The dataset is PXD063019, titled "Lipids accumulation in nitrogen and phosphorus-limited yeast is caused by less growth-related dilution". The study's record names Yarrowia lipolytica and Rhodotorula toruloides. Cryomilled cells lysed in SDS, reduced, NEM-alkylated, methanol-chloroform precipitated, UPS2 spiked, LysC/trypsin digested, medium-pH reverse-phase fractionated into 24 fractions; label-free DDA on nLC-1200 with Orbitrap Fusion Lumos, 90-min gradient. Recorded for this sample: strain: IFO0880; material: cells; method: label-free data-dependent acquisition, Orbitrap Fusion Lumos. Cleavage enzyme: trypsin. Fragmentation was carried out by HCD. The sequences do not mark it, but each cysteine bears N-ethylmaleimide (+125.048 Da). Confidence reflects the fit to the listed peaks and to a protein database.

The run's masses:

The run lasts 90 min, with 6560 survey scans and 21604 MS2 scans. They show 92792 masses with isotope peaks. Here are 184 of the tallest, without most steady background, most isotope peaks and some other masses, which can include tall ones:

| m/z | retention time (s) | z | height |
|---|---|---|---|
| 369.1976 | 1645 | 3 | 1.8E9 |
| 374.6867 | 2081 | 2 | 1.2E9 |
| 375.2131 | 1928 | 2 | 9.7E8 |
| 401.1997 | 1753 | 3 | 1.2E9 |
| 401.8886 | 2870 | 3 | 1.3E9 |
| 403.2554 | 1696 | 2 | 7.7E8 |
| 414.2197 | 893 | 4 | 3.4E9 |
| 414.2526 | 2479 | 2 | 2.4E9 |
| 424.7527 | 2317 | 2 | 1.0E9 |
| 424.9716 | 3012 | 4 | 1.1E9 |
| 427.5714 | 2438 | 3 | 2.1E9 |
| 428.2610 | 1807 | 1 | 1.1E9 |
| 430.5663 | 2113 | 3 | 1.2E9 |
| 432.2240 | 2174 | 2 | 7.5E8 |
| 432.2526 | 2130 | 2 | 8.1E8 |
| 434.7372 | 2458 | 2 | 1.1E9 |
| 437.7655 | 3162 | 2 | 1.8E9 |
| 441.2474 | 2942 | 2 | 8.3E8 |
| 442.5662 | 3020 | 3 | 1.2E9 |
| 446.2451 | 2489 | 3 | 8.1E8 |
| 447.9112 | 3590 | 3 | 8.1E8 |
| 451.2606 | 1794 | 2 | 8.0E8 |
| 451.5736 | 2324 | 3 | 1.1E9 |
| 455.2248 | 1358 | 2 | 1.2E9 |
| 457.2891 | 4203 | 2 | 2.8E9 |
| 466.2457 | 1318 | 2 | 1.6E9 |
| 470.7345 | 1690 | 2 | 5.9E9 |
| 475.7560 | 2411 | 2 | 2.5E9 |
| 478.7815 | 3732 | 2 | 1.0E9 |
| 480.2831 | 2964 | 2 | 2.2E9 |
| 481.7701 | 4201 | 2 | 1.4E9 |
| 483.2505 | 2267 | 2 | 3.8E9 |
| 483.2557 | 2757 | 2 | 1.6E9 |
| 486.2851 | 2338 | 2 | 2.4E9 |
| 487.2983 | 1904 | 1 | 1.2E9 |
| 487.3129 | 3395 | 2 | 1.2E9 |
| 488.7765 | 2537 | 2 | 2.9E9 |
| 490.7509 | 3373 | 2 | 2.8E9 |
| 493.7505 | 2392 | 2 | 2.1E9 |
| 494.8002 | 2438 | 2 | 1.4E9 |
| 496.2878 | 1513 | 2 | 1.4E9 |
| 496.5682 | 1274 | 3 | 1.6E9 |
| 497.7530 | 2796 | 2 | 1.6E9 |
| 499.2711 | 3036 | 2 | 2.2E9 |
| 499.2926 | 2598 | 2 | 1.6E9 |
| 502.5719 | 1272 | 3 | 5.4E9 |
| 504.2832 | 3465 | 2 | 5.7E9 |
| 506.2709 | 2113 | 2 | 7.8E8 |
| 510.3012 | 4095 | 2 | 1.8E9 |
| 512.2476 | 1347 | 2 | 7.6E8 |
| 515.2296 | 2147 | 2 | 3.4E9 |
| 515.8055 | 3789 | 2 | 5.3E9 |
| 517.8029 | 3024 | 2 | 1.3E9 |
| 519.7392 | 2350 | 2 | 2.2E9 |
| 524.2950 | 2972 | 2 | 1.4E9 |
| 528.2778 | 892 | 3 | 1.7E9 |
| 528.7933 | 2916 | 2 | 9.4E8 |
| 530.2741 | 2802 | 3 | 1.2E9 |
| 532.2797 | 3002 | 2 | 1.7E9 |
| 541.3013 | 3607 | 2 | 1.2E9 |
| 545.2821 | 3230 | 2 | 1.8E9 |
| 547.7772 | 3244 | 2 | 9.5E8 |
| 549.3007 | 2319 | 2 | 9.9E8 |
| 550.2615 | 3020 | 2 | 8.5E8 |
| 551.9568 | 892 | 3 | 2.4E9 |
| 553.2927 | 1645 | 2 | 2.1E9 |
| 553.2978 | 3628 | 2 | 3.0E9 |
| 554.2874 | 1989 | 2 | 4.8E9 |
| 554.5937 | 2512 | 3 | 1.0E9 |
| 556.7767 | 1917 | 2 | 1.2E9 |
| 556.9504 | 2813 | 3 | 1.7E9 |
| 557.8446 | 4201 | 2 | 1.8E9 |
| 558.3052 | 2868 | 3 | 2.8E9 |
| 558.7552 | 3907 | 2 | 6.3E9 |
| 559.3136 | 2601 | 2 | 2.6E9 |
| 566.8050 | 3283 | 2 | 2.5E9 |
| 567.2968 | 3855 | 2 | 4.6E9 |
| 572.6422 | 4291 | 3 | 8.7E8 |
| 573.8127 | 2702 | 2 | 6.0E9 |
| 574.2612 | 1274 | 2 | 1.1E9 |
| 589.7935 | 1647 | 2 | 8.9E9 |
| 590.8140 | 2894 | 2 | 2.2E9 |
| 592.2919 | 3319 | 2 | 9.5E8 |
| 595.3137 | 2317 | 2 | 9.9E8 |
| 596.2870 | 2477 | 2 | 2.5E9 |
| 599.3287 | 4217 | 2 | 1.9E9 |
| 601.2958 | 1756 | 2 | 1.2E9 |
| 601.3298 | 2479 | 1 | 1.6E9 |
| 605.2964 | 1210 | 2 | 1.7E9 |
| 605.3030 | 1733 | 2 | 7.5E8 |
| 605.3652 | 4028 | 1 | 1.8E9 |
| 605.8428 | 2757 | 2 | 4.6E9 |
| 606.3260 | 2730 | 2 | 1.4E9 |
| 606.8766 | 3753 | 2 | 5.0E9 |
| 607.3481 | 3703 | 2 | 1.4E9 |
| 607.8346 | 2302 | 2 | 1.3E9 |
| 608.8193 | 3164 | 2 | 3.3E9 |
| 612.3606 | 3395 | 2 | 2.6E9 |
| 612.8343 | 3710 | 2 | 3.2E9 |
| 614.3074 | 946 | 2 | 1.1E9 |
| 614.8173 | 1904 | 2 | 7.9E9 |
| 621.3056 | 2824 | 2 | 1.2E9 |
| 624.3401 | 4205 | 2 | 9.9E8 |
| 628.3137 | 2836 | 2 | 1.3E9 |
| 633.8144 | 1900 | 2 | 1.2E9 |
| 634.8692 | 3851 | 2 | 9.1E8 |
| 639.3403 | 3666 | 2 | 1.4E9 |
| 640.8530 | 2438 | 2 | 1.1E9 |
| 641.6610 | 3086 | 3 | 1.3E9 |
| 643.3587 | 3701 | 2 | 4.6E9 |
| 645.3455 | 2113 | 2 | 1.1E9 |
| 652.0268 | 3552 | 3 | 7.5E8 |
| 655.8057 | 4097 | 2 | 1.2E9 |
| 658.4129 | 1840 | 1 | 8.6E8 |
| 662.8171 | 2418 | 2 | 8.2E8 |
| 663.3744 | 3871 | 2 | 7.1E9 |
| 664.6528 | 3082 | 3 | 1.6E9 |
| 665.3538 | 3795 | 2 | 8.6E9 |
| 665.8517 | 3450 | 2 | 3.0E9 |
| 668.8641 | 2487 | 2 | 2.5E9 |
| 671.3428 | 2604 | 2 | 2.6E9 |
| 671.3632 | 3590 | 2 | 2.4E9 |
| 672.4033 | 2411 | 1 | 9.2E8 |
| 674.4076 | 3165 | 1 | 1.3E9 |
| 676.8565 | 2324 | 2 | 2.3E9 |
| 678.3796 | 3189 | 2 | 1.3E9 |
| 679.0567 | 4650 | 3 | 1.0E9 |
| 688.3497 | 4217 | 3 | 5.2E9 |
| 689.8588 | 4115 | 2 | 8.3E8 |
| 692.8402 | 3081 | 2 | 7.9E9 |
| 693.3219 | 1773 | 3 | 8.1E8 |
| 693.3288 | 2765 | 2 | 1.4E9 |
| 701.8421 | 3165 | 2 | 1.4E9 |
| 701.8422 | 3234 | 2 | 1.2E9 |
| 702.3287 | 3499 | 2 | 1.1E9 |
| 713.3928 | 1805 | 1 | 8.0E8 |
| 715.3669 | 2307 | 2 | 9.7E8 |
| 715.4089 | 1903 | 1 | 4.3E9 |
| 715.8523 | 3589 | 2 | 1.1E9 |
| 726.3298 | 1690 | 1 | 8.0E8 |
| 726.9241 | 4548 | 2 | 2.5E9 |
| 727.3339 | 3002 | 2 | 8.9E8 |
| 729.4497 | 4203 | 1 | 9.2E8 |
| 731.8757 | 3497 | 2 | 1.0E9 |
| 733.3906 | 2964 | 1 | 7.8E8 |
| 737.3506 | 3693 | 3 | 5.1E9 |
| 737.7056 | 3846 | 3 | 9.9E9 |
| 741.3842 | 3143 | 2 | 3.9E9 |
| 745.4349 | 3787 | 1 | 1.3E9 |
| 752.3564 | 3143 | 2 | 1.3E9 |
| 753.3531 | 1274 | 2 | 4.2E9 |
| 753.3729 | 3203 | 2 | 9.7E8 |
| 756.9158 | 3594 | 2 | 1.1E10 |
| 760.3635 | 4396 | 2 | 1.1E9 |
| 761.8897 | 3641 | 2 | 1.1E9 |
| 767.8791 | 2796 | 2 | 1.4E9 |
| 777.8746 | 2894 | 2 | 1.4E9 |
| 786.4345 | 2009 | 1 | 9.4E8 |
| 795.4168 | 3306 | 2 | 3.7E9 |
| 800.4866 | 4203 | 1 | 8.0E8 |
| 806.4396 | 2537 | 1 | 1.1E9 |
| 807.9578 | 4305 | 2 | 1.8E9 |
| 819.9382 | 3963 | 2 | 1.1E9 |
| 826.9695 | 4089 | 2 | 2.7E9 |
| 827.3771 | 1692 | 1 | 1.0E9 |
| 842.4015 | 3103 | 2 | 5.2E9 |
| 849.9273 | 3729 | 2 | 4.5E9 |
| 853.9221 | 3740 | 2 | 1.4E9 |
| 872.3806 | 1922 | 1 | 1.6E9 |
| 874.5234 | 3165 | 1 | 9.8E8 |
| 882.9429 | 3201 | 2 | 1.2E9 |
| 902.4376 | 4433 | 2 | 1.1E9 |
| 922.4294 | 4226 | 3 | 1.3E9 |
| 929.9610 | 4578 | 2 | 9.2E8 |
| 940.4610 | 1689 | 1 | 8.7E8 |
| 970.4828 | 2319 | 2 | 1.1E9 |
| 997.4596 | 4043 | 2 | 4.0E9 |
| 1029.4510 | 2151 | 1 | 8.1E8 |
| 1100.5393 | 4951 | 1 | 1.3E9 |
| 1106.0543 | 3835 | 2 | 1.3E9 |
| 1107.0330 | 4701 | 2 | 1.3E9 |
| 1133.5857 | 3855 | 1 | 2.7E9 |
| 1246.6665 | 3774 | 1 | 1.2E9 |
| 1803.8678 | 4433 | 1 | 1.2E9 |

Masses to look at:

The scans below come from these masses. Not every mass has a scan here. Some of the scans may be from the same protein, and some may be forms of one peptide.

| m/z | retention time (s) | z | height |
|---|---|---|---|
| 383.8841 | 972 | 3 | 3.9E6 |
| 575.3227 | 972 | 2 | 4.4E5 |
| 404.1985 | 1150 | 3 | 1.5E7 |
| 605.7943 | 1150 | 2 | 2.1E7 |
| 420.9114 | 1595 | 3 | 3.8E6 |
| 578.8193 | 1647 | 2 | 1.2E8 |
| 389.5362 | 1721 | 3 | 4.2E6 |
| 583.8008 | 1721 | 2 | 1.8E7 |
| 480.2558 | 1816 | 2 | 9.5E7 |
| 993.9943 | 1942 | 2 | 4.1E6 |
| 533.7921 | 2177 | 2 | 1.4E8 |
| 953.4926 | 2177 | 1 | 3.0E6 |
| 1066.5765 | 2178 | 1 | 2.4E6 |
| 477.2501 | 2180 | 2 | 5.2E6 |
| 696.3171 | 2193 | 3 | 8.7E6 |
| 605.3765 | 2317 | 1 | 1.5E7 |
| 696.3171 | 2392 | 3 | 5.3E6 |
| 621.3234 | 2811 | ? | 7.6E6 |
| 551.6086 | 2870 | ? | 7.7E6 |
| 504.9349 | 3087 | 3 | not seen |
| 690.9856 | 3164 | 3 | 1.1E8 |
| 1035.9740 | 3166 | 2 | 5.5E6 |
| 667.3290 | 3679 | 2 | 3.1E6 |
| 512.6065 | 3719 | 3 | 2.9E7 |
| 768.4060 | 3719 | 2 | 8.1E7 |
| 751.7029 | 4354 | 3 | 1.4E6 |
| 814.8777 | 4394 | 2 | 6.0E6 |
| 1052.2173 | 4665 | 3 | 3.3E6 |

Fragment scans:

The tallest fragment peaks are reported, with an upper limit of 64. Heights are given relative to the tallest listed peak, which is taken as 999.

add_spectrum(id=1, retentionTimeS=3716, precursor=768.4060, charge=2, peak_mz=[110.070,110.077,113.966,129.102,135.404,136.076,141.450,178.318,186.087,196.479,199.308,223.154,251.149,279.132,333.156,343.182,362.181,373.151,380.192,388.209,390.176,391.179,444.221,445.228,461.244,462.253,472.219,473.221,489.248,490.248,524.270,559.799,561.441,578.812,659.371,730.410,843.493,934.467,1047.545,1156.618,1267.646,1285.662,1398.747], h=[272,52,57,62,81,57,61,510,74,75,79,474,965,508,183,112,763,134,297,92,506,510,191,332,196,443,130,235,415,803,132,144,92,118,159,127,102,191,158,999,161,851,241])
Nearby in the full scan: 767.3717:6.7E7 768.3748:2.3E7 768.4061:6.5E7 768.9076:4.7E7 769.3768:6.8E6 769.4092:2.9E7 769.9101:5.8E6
Peptide: HLEPTDLAGLAEAAK
Probability: 99%
Not ruled out: none close
Annotated peaks: y12 (1156.618), b2 (251.149), y13 (1285.662), b3-H2O (362.181), a2 (223.154), b3 (380.192), Imm-H (110.070), y14 (1398.747), b9 (934.467), y13-H2O (1267.646), y7 (659.371), b10 (1047.545), b11(2+) (559.799), b10(2+) (524.270), y8 (730.410), y12(2+) (578.812), y9 (843.493), y1-H2O (129.102)

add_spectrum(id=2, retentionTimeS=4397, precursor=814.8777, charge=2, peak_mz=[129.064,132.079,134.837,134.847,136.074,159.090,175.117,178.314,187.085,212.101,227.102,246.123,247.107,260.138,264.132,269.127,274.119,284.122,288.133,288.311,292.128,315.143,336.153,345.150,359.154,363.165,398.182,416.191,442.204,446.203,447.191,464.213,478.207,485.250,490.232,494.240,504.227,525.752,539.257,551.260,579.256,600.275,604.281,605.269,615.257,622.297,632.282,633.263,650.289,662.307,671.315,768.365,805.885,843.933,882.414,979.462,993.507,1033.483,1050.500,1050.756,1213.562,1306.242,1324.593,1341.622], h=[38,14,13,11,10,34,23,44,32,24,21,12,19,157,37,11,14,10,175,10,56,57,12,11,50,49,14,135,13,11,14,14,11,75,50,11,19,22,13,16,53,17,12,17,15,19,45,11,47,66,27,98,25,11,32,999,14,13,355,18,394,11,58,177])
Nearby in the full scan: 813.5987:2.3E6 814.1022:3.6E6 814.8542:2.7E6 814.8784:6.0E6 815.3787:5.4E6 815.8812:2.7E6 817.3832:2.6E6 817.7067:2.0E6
Peptide: TWQYAPNPADYFR
Probability: 99%
Not ruled out: none close
Annotated peaks: y8 (979.462), y10 (1213.562), y9 (1050.500), y11 (1341.622), b2 (288.133), a2 (260.138), b3 (416.191), y6 (768.365), y3 (485.250), y11-H2O(2+) (662.307), y11-NH3 (1324.593), WQ internal (315.143), QY internal (292.128), b4 (579.256), y8(2+) (490.232), QYA internal (363.165), b5 (650.289), b5-H2O (632.282), QY-CO internal (264.132), Imm-W (159.090), y7 (882.414), y5 (671.315), PN internal (212.101), y1 (175.117), y9(2+) (525.752), a5 (622.297), y4 (600.275), a4 (551.260), b3-H2O (398.182), y9-NH3 (1033.483), b5-NH3 (633.263), YAPN internal (446.203), WQY internal (478.207), PAD internal (284.122), Imm-Y (136.074)

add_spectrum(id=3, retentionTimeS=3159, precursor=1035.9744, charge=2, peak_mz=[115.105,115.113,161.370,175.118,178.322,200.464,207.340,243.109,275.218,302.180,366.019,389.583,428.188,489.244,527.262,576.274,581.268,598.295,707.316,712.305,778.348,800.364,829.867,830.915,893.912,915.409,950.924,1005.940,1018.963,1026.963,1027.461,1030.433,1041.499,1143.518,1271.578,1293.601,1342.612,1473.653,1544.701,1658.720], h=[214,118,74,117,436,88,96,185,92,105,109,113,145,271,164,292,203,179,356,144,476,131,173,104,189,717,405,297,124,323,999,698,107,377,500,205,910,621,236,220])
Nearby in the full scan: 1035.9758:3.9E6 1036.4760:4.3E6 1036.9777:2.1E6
Peptide: AVNQNAMAQIDHAMSGAGER
Probability: 99%
Not ruled out: none close
Annotated peaks: prec-NH3(2+) (1027.461), y13 (1342.612), y9 (915.409), y10 (1030.433), y14 (1473.653), y12 (1271.578), y8 (778.348), y18(2+) (950.924), y11 (1143.518), y7 (707.316), prec-H2O(2+) (1026.963), y6 (576.274), y5 (489.244), y15 (1544.701), y16 (1658.720), b12 (1293.601), b6-NH3 (581.268), y17(2+) (893.912), NQ internal (243.109), b6 (598.295), y16(2+) (829.867), b5 (527.262), NQNA internal (428.188), b7-NH3 (712.305), b8 (800.364), y1 (175.118), b10 (1041.499)

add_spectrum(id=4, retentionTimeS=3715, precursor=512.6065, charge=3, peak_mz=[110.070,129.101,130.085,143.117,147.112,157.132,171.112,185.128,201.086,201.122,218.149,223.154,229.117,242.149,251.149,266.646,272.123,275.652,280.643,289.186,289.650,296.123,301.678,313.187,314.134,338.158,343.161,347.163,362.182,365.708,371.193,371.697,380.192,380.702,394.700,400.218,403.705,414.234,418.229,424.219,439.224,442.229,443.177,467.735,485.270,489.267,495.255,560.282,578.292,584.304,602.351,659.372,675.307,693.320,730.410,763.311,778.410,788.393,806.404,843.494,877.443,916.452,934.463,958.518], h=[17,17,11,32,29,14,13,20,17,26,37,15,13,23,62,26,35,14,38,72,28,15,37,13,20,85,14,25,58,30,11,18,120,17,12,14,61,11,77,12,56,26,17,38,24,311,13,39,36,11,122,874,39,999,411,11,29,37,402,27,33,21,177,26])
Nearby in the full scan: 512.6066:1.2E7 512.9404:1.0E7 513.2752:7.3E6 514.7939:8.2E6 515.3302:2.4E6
Same neutral mass as scan 1, in a different charge state and at about the same time. Recurring here: that scan's b2, b3, b9, y7, y8 and y9.
Peptide: HLEPTDLAGLAEAAK
Probability: 99%
Not ruled out: none close
Annotated peaks: b6 (693.320), y7 (659.372), y8 (730.410), b7 (806.404), y5 (489.267), b9 (934.463), y6 (602.351), b3 (380.192), b6-H2O(2+) (338.158), y4 (418.229), y3 (289.186), b2 (251.149), b7(2+) (403.705), b3-H2O (362.182), b8(2+) (439.224), b5-H2O (560.282), b6-H2O (675.307), b9(2+) (467.735), b5-H2O(2+) (280.643), y6(2+) (301.678), b7-H2O (788.393), y2 (218.149), b5 (578.292), AEA internal (272.123), b8 (877.443), GL-CO internal (143.117), y8(2+) (365.708), a7 (778.410), y1 (147.112), b5(2+) (289.650), y9 (843.494), y2-NH3 (201.122), y10 (958.518), b6(2+) (347.163), LAG internal (242.149), b9-H2O (916.452), PTD internal (314.134), LA internal (185.128), EPTD internal (443.177), AE internal (201.086), y1-H2O (129.101), Imm-H (110.070), PTD-H2O internal (296.123), a2 (223.154), y4-H2O (400.218), LA-CO internal (157.132), AEAA internal (343.161), GL internal (171.112), DL internal (229.117), AGLA internal (313.187), b7-H2O(2+) (394.700), y1-NH3 (130.085), GLAE internal (371.193)

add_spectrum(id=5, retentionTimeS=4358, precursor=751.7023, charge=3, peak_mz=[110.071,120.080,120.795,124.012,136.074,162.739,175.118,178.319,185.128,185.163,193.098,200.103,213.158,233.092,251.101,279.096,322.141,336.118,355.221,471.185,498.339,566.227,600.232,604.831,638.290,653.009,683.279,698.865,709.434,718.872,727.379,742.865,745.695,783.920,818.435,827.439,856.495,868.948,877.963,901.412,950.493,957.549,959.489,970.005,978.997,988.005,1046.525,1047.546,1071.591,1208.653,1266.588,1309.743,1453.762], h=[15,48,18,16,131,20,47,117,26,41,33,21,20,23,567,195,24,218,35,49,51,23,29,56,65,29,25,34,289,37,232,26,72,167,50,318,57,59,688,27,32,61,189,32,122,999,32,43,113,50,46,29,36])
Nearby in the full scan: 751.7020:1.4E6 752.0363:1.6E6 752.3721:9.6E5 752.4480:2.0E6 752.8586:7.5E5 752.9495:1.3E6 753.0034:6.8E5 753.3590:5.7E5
Peptide: DYGYTSLGSTHNTFPNPLLR
Probability: 99%
Not ruled out: none close
Annotated peaks: y18(2+) (988.005), y16(2+) (877.963), a2 (251.101), y15(2+) (827.439), y6 (709.434), y13(2+) (727.379), b3 (336.118), b2 (279.096), y17(2+) (959.489), y14(2+) (783.920), Imm-Y (136.074), y18-H2O(2+) (978.997), y9 (1071.591), prec-H2O(3+) (745.695), y8 (957.549), y16-H2O(2+) (868.948), y7 (856.495), y10(2+) (604.831), y4 (498.339), y15-H2O(2+) (818.435), y10 (1208.653), Imm-F (120.080), y1 (175.118), y13-NH3(2+) (718.872), y13 (1453.762), y6(2+) (355.221), y12(2+) (698.865), y17-H2O(2+) (950.493), b5 (600.232), GYT internal (322.141), Imm-H (110.071)

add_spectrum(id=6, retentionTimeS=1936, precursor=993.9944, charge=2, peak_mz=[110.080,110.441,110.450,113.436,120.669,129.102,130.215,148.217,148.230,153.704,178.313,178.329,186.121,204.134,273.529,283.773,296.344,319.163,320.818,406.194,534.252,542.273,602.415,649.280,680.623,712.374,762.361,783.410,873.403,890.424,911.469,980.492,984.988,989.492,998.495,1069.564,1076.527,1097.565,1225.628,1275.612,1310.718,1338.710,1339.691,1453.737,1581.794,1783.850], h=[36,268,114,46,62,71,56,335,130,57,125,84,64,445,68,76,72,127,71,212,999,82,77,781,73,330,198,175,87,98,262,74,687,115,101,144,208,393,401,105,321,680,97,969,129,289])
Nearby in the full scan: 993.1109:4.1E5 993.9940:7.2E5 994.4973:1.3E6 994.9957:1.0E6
Peptide: unassigned

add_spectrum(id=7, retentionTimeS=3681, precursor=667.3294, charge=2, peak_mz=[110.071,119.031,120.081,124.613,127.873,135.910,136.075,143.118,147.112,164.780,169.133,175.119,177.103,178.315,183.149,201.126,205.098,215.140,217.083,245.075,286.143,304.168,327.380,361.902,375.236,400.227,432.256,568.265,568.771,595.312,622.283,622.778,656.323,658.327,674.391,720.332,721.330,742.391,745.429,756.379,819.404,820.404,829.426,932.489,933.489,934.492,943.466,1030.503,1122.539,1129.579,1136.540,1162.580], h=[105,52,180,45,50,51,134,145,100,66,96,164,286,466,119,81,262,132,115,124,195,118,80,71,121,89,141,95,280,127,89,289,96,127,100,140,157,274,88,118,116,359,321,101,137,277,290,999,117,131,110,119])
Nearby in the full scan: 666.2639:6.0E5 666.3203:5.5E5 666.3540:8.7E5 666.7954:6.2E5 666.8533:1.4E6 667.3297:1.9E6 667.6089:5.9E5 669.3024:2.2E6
Peptide: GFVSNSFYSGLR
Probability: 99%
Not ruled out: none close
Annotated peaks: y9 (1030.503), y7 (829.426), y8 (943.466), a2 (177.103), y6 (742.391), b2 (205.098), Imm-F (120.081), y1 (175.119), b7-H2O (721.330), y4 (432.256), Imm-Y (136.075), y10 (1129.579), prec-H2O(2+) (658.327), y5 (595.312), b3 (304.168)

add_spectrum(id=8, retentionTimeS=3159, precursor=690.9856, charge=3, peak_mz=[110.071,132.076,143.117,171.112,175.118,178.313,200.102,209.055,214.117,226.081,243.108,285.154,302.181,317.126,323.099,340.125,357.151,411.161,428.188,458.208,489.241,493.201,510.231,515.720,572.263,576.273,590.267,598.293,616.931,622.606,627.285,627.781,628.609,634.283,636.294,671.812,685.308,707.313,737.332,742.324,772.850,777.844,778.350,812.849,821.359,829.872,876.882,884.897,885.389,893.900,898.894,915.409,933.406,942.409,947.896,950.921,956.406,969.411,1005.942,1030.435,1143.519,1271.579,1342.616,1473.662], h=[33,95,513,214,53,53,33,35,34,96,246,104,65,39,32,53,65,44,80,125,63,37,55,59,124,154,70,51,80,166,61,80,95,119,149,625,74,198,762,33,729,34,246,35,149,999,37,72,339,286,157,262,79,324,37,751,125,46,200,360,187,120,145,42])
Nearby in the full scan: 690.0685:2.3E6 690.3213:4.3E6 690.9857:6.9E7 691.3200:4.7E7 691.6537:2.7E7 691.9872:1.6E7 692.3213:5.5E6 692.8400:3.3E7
Same neutral mass as scan 3, at another charge and at about the same time. Recurring here: scan 3's y10, y11, y12, y13, y14, y16(2+), y17(2+) and y18(2+).
Peptide: AVNQNAMAQIDHAMSGAGER
Probability: 99%
Not ruled out: none close
Annotated peaks: y16(2+) (829.872), y14(2+) (737.332), y18(2+) (950.921), y15(2+) (772.850), y13(2+) (671.812), a2 (143.117), y10 (1030.435), y17-NH3(2+) (885.389), y18-NH3(2+) (942.409), y17(2+) (893.900), y9 (915.409), y8 (778.350), NQ internal (243.108), b2 (171.112), y7 (707.313), y11 (1143.519), y6 (576.273), y12(2+) (636.294), y16-NH3(2+) (821.359), y13 (1342.616), y9(2+) (458.208), y11(2+) (572.263), y12 (1271.579), y18(3+) (634.283), b3 (285.154), y12-NH3(2+) (627.781), NQNA internal (428.188), prec-NH3(3+) (685.308), y17-H2O(2+) (884.897), NQN internal (357.151), y5 (489.241), y12-H2O(2+) (627.285), y10(2+) (515.720), b5-NH3 (510.231), y1 (175.118), b6 (598.293), y14 (1473.662), NAM internal (317.126), VN internal (214.117), AQ internal (200.102), Imm-H (110.071)

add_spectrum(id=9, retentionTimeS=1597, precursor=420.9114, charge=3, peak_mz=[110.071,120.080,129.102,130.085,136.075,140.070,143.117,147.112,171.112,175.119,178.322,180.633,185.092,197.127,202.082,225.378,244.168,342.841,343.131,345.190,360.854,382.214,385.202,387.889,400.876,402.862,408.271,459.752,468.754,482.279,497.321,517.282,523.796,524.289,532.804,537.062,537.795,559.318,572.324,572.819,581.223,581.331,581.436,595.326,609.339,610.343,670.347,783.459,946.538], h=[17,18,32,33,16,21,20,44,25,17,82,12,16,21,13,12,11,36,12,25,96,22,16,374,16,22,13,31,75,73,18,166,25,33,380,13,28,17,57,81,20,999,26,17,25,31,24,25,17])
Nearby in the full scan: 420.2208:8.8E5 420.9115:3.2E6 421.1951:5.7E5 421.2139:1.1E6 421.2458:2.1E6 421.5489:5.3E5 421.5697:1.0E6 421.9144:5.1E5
Peptide: VPTYFRPRPK
Probability: 99%
Not ruled out: none close
Annotated peaks: y9(2+) (581.331), y8(2+) (532.804), y9(3+) (387.889), y9-NH3(2+) (572.819), y7(2+) (482.279), y9-H2O(2+) (572.324), y1 (147.112), y8-NH3(2+) (524.289), y1-NH3 (130.085), y1-H2O (129.102), y8-H2O(2+) (523.796), y6-NH3 (783.459), b2 (197.127), Imm-F (120.080), y4 (497.321), y7-NH3 (946.538), Imm-Y (136.075), y2 (244.168)

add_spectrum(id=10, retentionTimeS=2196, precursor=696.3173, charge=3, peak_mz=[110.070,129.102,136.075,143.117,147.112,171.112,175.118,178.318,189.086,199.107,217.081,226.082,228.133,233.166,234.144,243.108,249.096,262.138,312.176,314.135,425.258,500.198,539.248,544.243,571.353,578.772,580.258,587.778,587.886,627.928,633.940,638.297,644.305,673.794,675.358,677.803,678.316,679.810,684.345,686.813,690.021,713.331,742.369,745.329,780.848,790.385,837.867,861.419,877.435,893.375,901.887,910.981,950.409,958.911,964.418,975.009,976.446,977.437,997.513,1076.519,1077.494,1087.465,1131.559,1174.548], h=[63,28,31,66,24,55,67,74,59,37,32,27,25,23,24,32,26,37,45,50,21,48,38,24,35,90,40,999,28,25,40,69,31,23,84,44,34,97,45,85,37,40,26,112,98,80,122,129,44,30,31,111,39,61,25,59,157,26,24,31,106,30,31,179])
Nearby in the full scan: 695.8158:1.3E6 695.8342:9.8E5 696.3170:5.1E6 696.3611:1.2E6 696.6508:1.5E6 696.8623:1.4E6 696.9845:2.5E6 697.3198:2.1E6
Against scan 8, the neutral mass is about 16.00 Da heavier. Shared peaks include scan 8's b2 and y1. Moved by the same mass, divided by the ion's charge: scan 8's y11(2+) to 580.258, y13(2+) to 679.810, y14(2+) to 745.329, y15(2+) to 780.848, y16(2+) to 837.867.
Peptide: AVNQNAMAQIDHAM[Oxidation]SGAGER
Probability: 90%
Not ruled out: none close
Annotated peaks: y16(2+) (837.867), y14(2+) (745.329), y15(2+) (780.848), y13(2+) (679.810), b12-H2O(2+) (638.297), y1 (175.118), a2 (143.117), Imm-H (110.070), y18(2+) (958.911), b2 (171.112), y11(2+) (580.258), y14-CH4SO(2+) (713.331), y18-NH3(2+) (950.409), y17(2+) (901.887), y17-NH3(2+) (893.375)

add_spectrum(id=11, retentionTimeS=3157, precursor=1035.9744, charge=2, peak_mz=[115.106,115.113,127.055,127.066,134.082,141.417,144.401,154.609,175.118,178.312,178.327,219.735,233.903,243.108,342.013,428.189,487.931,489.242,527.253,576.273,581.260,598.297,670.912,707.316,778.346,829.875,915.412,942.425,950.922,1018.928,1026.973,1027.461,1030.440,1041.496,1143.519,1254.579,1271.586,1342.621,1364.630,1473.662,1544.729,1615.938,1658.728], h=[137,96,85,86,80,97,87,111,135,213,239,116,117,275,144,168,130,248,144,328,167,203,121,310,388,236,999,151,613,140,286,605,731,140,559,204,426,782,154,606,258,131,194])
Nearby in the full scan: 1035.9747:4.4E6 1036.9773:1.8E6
Same precursor as scan 3 and at about the same time. Shared peaks include scan 3's y10, y11, y12, y13, y14, y16, y16(2+) and y18(2+).
Peptide: AVNQNAMAQIDHAMSGAGER
Probability: 99%
Not ruled out: none close
Annotated peaks: y9 (915.412), y13 (1342.621), y10 (1030.440), y18(2+) (950.922), y14 (1473.662), prec-NH3(2+) (1027.461), y11 (1143.519), y12 (1271.586), y8 (778.346), y6 (576.273), y7 (707.316), prec-H2O(2+) (1026.973), NQ internal (243.108), y5 (489.242), y16(2+) (829.875), b6 (598.297), y16 (1658.728), NQNA internal (428.189), b6-NH3 (581.260), b13 (1364.630), y18-NH3(2+) (942.425), b5 (527.253), b10 (1041.496), y1 (175.118)

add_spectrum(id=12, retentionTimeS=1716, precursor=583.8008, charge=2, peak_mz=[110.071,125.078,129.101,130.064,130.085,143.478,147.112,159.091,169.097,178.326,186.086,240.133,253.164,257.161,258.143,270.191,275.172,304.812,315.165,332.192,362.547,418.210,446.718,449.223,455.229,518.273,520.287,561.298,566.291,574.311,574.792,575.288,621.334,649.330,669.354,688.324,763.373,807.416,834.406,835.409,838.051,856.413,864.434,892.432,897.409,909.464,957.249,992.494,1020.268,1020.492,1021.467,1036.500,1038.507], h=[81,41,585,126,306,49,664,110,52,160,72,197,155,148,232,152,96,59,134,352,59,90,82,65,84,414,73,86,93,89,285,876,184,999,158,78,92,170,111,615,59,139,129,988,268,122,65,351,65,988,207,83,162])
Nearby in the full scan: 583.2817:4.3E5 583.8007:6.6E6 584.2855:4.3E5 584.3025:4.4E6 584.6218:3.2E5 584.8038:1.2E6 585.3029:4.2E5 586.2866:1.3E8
Peptide: LRSYEWGQK
Probability: 99%
Not ruled out: none close
Annotated peaks: b5 (649.330), b7 (892.432), b8 (1020.492), prec-NH3(2+) (575.288), y1 (147.112), b6 (835.409), y1-H2O (129.101), y4 (518.273), y3 (332.192), a8 (992.494), y1-NH3 (130.085), prec-H2O(2+) (574.792), y7 (897.409), y2-NH3 (258.143), a5 (621.334), a6 (807.416), b2-NH3 (253.164), b2 (270.191), y2-H2O (257.161), y3-NH3 (315.165), a7 (864.434), Imm-W (159.091), y2 (275.172), b6(2+) (418.210), b7(2+) (446.718), b4 (520.287), GQ internal (186.086)

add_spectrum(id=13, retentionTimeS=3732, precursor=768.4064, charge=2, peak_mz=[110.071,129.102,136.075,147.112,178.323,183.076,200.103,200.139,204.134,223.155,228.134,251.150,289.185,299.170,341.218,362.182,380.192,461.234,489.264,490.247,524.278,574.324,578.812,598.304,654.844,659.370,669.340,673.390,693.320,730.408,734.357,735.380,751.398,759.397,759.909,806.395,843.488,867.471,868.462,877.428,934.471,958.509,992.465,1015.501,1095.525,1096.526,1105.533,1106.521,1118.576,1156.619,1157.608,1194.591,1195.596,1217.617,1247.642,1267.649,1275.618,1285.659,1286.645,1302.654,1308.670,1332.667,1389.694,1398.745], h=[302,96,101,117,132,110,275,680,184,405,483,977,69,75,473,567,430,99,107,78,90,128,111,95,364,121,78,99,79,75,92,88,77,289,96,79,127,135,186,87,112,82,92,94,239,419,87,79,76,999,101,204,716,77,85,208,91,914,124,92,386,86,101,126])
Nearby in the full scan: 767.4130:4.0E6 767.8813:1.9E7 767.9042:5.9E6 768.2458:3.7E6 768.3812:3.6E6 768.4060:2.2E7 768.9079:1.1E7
Same neutral mass as scan 4, in a different charge state and at about the same time. The peaks in common include that scan's b9, y1, y3, y5, y7, y8, y9 and y10.
Peptide: HLEPTDLAGLAEAAK
Probability: 99%
Not ruled out: none close
Annotated peaks: y12 (1156.619), b2 (251.150), y13 (1285.659), y2-H2O (200.139), b3-H2O (362.182), b3 (380.192), a2 (223.155), Imm-H (110.071), prec-H2O(2+) (759.397), y13-H2O (1267.649), y9 (843.488), y14 (1398.745), y7 (659.370), y1 (147.112), b9 (934.471), y12(2+) (578.812), y5 (489.264), b14 (1389.694), y1-H2O (129.102), b10(2+) (524.278), b8 (877.428), y10 (958.509), b6 (693.320), b7 (806.395), b11 (1118.576), y8 (730.408), y3 (289.185)

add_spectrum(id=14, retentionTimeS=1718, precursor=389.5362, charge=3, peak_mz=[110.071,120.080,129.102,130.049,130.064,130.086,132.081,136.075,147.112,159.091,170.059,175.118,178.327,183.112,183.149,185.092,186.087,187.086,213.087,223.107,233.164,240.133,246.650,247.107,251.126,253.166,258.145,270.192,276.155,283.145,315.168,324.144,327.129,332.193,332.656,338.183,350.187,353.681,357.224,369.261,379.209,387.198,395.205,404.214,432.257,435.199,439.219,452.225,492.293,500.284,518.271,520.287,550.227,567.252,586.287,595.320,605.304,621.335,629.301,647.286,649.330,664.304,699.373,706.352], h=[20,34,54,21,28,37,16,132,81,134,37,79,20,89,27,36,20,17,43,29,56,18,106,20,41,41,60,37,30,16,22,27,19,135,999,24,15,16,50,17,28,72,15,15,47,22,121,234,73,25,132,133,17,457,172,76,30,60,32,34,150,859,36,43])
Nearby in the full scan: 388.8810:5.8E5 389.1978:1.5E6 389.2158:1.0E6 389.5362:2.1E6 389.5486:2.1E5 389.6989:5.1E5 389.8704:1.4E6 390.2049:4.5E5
The same neutral mass as scan 12, at another charge and at about the same time. The peaks in common include that scan's b2, b4, b5, y1, y3 and y4.
Peptide: LRSYEWGQK
Probability: 99%
Not ruled out: none close
Annotated peaks: b5 (649.330), y3 (332.193), Imm-W (159.091), b4 (520.287), Imm-Y (136.075), y4 (518.271), y1 (147.112), a4 (492.293), y2-NH3 (258.145), a5 (621.335), y1-H2O (129.102), b3 (357.224), y4-NH3(2+) (251.126), b2-NH3 (253.166), b2 (270.192), y1-NH3 (130.086), y5-H2O (629.301), y3-NH3 (315.168)

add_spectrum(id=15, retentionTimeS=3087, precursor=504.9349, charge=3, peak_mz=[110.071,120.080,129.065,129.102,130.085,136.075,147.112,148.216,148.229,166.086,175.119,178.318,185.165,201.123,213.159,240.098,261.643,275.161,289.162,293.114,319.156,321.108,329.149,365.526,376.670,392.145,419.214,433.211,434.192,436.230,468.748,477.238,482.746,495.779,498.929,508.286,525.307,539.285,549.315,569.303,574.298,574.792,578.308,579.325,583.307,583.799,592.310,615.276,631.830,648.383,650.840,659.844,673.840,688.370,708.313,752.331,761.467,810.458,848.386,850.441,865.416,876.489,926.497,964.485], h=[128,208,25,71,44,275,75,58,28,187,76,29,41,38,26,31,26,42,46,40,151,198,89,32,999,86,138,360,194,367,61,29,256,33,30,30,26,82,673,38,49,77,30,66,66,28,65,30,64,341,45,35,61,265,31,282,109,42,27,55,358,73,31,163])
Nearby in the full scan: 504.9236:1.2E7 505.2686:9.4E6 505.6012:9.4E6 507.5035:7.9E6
Peptide: HLRDDDIVLFNR
Probability: 99%
Not ruled out: none close
Annotated peaks: b6(2+) (376.670), y4 (549.315), y3 (436.230), b7(2+) (433.211), b7 (865.416), y5 (648.383), b6 (752.331), y11(2+) (688.370), b8(2+) (482.746), Imm-F (120.080), b8 (964.485), b5(2+) (319.156), Imm-H (110.071), y6 (761.467), b9(2+) (539.285), y1 (175.119), y7 (876.489), y10(2+) (631.830), y2 (289.162), y4(2+) (275.161), IV-CO internal (185.165), prec-H2O(3+) (498.929), b7-NH3 (848.386), IV internal (213.159), b4(2+) (261.643)

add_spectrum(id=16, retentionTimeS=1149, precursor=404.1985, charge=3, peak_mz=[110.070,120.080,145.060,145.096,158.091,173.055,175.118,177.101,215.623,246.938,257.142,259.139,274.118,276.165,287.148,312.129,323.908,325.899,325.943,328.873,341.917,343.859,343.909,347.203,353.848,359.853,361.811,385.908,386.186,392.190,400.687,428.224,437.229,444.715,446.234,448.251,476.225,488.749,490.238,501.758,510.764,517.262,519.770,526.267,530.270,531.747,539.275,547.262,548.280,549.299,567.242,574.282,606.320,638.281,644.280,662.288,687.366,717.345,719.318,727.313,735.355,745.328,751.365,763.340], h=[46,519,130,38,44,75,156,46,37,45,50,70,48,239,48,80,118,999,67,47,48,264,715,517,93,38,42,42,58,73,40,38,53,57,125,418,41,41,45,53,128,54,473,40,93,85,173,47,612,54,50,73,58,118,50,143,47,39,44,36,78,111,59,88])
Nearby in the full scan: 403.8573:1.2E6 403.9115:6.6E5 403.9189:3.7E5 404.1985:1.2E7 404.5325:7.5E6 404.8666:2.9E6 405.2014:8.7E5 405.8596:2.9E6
Peptide: N[Deamidated]GFREGTTATR
Probability: 99%
Not ruled out: none close
Annotated peaks: y10(2+) (548.280), Imm-F (120.080), y3 (347.203), y9(2+) (519.770), y4 (448.251), y2 (276.165), y10-H2O(2+) (539.275), y1 (175.118), b6 (662.288), a2 (145.060), y9-H2O(2+) (510.764), y8(2+) (446.234), b7-H2O (745.328), b7 (763.340), y7 (735.355), b2 (173.055), y2-NH3 (259.139), y6 (606.320), y5 (549.299), y8-H2O(2+) (437.229), b6-H2O (644.280), GFRE internal (490.238), y1-NH3 (158.091), b4 (476.225), y7-H2O (717.345), y4-H2O(2+) (215.623)

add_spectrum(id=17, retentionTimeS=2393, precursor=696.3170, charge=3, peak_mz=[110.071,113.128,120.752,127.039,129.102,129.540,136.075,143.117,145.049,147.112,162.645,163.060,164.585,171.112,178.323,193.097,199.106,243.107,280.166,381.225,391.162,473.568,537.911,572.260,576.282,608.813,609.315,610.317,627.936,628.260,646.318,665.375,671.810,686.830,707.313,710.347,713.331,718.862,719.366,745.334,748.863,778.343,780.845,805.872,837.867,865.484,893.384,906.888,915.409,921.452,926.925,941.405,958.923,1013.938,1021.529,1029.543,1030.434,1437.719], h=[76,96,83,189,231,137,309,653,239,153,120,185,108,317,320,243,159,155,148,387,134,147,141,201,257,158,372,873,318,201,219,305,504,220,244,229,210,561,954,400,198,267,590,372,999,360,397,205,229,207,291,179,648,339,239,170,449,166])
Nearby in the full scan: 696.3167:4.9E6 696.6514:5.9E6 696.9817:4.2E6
The same precursor as scan 10, but 3 min later. A modification may sit on another residue here, which would move the fragments between the two sites. The peaks in common include scan 10's b2, y15(2+), y16(2+) and y18(2+).
Peptide: AVNQNAM[Oxidation]AQIDHAMSGAGER
Probability: 99%
Not ruled out: none close
Annotated peaks: y16(2+) (837.867), a2 (143.117), y18(2+) (958.923), y15(2+) (780.845), y13(2+) (671.810), y10 (1030.434), b7 (745.334), y17-NH3(2+) (893.384), y16-CH4SO(2+) (805.872), b2 (171.112), y8 (778.343), y7 (707.313), y9 (915.409), y11(2+) (572.260), Imm-H (110.071)

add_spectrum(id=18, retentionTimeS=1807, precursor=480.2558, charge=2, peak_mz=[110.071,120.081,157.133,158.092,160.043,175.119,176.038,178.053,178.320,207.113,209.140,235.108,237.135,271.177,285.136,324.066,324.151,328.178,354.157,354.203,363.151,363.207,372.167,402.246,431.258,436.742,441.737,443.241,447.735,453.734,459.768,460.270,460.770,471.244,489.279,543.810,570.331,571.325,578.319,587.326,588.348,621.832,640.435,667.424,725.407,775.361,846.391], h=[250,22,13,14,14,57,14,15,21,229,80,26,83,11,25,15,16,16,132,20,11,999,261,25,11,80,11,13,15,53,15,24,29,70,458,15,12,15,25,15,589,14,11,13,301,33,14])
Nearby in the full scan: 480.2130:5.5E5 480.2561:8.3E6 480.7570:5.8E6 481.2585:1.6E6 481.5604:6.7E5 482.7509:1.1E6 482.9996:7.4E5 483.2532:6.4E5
Peptide: SFHVSNLR
Probability: 99%
Not ruled out: none close
Annotated peaks: y6(2+) (363.207), y5 (588.348), y4 (489.279), y6 (725.407), b3 (372.167), Imm-H (110.071), a2 (207.113), b3-H2O (354.157), HV internal (237.135), HV-CO internal (209.140), y7(2+) (436.742), y1 (175.119), b2 (235.108), FH internal (285.136), y3 (402.246), Imm-F (120.081), y6-H2O(2+) (354.203), y5-NH3 (571.325), y1-NH3 (158.092), y5-H2O (570.331), y2-NH3 (271.177)

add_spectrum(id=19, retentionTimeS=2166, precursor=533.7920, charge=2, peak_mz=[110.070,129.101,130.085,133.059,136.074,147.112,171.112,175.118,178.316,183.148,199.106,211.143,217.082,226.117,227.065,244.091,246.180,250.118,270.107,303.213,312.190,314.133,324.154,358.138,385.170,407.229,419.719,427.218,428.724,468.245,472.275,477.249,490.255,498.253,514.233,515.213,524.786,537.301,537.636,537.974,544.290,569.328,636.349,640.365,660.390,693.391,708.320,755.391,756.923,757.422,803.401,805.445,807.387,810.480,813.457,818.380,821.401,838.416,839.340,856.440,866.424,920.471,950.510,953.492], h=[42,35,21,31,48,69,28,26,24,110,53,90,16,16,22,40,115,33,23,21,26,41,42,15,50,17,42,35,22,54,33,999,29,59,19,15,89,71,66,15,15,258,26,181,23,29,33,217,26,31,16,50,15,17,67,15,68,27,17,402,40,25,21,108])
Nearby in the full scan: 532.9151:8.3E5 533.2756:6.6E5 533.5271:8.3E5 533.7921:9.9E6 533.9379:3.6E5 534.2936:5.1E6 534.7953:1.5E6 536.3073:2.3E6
Peptide: LPTDAPPEVK
Probability: 99%
Not ruled out: none close
Annotated peaks: y9(2+) (477.249), y8 (856.440), y5 (569.328), y7 (755.391), y6 (640.365), y2 (246.180), a2 (183.148), y9 (953.492), b2 (211.143), prec-H2O(2+) (524.786), y1 (147.112), b8 (821.401), b5 (498.253), y9-H2O(2+) (468.245), PT internal (199.106), PTDA internal (385.170), y8-H2O(2+) (419.719), PPE internal (324.154), PTD internal (314.133), y1-H2O (129.101), b4 (427.218), y4 (472.275), PT-CO internal (171.112), b3 (312.190), b9 (920.471), y8(2+) (428.724), y1-NH3 (130.085), b8-H2O (803.401), TD internal (217.082)

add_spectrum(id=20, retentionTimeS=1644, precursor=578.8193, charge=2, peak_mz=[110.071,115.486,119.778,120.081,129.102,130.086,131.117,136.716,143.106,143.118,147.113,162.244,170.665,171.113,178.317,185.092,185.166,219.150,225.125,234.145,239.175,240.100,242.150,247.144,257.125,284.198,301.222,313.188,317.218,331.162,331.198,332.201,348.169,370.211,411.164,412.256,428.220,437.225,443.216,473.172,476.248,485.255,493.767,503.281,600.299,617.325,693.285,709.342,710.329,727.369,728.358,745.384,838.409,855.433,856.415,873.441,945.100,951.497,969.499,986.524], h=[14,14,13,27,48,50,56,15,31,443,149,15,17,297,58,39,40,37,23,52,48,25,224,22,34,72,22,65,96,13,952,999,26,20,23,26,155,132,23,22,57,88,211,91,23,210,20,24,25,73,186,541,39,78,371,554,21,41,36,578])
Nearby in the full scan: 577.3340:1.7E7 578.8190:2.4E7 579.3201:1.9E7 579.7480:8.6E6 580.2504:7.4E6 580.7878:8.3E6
Peptide: AVIQQNGEGIK
Probability: 99%
Not ruled out: none close
Annotated peaks: y9 (986.524), y8 (873.441), y7 (745.384), a2 (143.118), y8-NH3 (856.415), b2 (171.113), IQ internal (242.150), y9(2+) (493.767), y6 (617.325), y7-NH3 (728.358), y8-H2O(2+) (428.220), y1 (147.113), y8(2+) (437.225), y3 (317.218), y5 (503.281), y9-NH3(2+) (485.255), y8-H2O (855.433), y7-H2O (727.369), b3 (284.198), y1-NH3 (130.086), y1-H2O (129.102), y9-NH3 (969.499), QQ internal (257.125), b4 (412.256), y6-NH3 (600.299), IQQ internal (370.211)

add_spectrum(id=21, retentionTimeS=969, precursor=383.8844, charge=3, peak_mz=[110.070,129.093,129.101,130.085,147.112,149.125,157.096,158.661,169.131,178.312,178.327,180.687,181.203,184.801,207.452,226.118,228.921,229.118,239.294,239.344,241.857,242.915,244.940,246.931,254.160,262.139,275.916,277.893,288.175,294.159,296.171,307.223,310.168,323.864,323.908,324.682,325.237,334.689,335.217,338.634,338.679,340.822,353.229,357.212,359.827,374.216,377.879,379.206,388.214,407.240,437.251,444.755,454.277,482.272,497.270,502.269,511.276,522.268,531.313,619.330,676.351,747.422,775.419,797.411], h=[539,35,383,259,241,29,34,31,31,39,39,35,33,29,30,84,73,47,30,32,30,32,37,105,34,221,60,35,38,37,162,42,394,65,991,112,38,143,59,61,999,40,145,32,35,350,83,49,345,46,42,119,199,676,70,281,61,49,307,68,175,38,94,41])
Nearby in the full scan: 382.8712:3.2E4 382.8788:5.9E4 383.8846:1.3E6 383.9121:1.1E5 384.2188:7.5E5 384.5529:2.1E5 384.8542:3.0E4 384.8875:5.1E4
Peptide: RPVEHGVLDK
Probability: 99%
Not ruled out: none close
Annotated peaks: b6(2+) (338.679), b4 (482.272), Imm-H (110.070), b5(2+) (310.168), y1-H2O (129.101), b7(2+) (388.214), y5 (531.313), b9(2+) (502.269), y1-NH3 (130.085), y1 (147.112), y2 (262.139), a4 (454.277), b6 (676.351), b3 (353.229), y6(2+) (334.689), b8(2+) (444.755), b7 (775.419), prec-H2O(3+) (377.879), y9(2+) (497.270), b5 (619.330), b3-H2O (335.217), b7-H2O(2+) (379.206), VE internal (229.118), HGVL internal (407.240), y7 (797.411), a3 (325.237), a7 (747.422), b2 (254.160), GV internal (157.096), y3-H2O (357.212)

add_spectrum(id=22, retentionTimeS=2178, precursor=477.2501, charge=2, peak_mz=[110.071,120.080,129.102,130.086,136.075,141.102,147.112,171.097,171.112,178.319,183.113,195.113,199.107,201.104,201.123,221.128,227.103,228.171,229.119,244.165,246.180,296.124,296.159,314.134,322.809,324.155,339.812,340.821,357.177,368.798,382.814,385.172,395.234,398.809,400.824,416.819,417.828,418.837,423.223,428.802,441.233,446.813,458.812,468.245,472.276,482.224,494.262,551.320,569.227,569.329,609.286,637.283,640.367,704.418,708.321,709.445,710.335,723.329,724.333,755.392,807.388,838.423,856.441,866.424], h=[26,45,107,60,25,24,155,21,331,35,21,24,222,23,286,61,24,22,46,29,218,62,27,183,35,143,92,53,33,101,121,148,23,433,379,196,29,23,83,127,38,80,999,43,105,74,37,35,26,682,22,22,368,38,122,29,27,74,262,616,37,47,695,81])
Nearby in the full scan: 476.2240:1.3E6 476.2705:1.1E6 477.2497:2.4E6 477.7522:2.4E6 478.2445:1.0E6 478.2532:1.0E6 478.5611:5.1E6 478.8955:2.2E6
Against scan 19, this peptide measures about 113.08 Da lighter. Recurring here: that scan's y1, y2, y4, y5, y6, y7 and y8. Moved by the same mass: that scan's b3 to 199.107 (b2 here), b4 to 314.134 (b3 here), b5 to 385.172 (b4 here), b8 to 708.321 (b7 here), b9 to 807.388 (b8 here).
Peptide: PTDAPPEVK
Probability: 99%
Not ruled out: none close
Annotated peaks: y8 (856.441), y5 (569.329), y7 (755.392), y6 (640.367), a2 (171.112), EV-CO internal (201.123), b2 (199.107), y2 (246.180), b3 (314.134), y1 (147.112), b4 (385.172), PPE internal (324.155), b7 (708.321), y1-H2O (129.102), y4 (472.276), PPEV internal (423.223), b5 (482.224), b3-H2O (296.124), y1-NH3 (130.086), y8-H2O (838.423), EV internal (229.119), prec-H2O(2+) (468.245), b8 (807.388), y5-H2O (551.320), a4 (357.177), PP internal (195.113), PE internal (227.103), y2-H2O (228.171)

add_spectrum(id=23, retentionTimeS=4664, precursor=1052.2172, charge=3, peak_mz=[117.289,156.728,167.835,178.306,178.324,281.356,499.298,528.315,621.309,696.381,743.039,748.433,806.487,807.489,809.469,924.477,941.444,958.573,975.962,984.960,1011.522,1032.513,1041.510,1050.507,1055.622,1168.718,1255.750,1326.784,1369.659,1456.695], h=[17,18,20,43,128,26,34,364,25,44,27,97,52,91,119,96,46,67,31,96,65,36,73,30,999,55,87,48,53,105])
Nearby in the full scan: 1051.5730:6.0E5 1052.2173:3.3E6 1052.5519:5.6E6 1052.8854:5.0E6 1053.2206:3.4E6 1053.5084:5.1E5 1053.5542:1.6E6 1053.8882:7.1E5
Peptide: RQNPSLIDSPSSSSPTSSASLPPIPTIYVR
Probability: 90%
Not ruled out: none close
Annotated peaks: y9 (1055.622), y9(2+) (528.315), b7 (809.469), b14 (1456.695), y6 (748.433), b8 (924.477), b20-H2O(2+) (984.960), y11 (1255.750), b21-H2O(2+) (1041.510), y8 (958.573), b9 (1011.522), y10 (1168.718), b13 (1369.659), y12 (1326.784), b19-H2O(2+) (941.444), b6 (696.381), b21(2+) (1050.507)

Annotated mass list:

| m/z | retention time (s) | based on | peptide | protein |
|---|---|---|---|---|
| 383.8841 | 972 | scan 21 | RPVEHGVLDK | DNA-directed RNA polymerase subunit (A0A0K3CE40) |
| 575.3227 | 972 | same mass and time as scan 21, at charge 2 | RPVEHGVLDK | DNA-directed RNA polymerase subunit (A0A0K3CE40) |
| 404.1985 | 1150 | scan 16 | N[Deamidated]GFREGTTATR | Ribosomal protein L37 (A0A0K3C732) |
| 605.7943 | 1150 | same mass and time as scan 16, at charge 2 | N[Deamidated]GFREGTTATR | Ribosomal protein L37 (A0A0K3C732) |
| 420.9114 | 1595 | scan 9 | VPTYFRPRPK | DNA-directed RNA polymerase subunit (A0A0K3CE40) |
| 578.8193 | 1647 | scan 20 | AVIQQNGEGIK | DNA-directed RNA polymerase subunit (A0A0K3CE40) |
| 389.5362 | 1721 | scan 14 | LRSYEWGQK | Ribosomal protein L37 (A0A0K3C732) |
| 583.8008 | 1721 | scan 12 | LRSYEWGQK | Ribosomal protein L37 (A0A0K3C732) |
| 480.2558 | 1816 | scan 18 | SFHVSNLR | DNA-directed RNA polymerase subunit (A0A0K3CE40) |
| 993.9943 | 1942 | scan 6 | not assigned | - |
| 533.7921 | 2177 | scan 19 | LPTDAPPEVK | DNA-directed RNA polymerase subunit (A0A0K3CE40) |
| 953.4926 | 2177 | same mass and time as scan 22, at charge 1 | PTDAPPEVK | DNA-directed RNA polymerase subunit (A0A0K3CE40) |
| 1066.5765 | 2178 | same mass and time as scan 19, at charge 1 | LPTDAPPEVK | DNA-directed RNA polymerase subunit (A0A0K3CE40) |
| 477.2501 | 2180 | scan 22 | PTDAPPEVK | DNA-directed RNA polymerase subunit (A0A0K3CE40) |
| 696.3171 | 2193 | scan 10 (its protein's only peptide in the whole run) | AVNQNAMAQIDHAM[Oxidation]SGAGER | Protein BFR2 (A0A0K3CCM1) (rests on one peptide) |
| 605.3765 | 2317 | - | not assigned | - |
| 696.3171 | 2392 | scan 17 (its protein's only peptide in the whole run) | AVNQNAM[Oxidation]AQIDHAMSGAGER | Protein BFR2 (A0A0K3CCM1) (rests on one peptide) |
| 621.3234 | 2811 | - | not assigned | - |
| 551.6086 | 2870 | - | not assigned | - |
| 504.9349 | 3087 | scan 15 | HLRDDDIVLFNR | DNA-directed RNA polymerase subunit (A0A0K3CE40) |
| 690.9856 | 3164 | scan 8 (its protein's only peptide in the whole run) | AVNQNAMAQIDHAMSGAGER | Protein BFR2 (A0A0K3CCM1) (rests on one peptide) |
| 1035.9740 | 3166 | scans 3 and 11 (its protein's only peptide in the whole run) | AVNQNAMAQIDHAMSGAGER | Protein BFR2 (A0A0K3CCM1) (rests on one peptide) |
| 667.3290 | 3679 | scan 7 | GFVSNSFYSGLR | DNA-directed RNA polymerase subunit (A0A0K3CE40) |
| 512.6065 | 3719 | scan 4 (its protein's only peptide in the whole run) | HLEPTDLAGLAEAAK | BY PROTMAP: gi|472587278|gb|EMS24777.1| long-chain acyl-CoA synthetase [Rhodosporidium toruloides NP11] gi|647401205|emb|CDR47287.1| RHTO0S14e01618g1_1 [Rhodosporidium toruloides] (A0A0K3CA61) (rests on one peptide) |
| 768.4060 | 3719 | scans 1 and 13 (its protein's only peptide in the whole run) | HLEPTDLAGLAEAAK | BY PROTMAP: gi|472587278|gb|EMS24777.1| long-chain acyl-CoA synthetase [Rhodosporidium toruloides NP11] gi|647401205|emb|CDR47287.1| RHTO0S14e01618g1_1 [Rhodosporidium toruloides] (A0A0K3CA61) (rests on one peptide) |
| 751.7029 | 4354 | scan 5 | DYGYTSLGSTHNTFPNPLLR | FAD synthase (A0A0K3CVG3) |
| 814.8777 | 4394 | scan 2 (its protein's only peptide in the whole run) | TWQYAPNPADYFR | BY PROTMAP: gi|472582587|gb|EMS20265.1| WD repeat protein [Rhodosporidium toruloides NP11] gi|647399093|emb|CDR43533.1| RHTO0S08e02740g1_1 [Rhodosporidium toruloides] (A0A0K3CIB8) (rests on one peptide) |
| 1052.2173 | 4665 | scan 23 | RQNPSLIDSPSSSSPTSSASLPPIPTIYVR | FAD synthase (A0A0K3CVG3) |

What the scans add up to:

- Scans 5 and 23: 2 peptides of FAD synthase (FGENESH: predicted gene_17.5, A0A0K3CVG3). These scans cover residues 85-114 and 248-267 of its 340 residues.
- Scans 7, 9, 15, 18, 19, 20, 21 and 22: 8 peptides of DNA-directed RNA polymerase subunit (FGENESH: predicted gene_5.196, A0A0K3CE40). These scans cover residues 31-40, 124-131, 239-248, 393-402, 805-816, 1189-1200 and 1626-1636 of its 1804 residues.
- Scans 12, 14 and 16: 2 peptides of Ribosomal protein L37 (FGENESH: predicted gene_1.338, A0A0K3C732). These scans cover residues 48-56 and 80-90 of its 95 residues.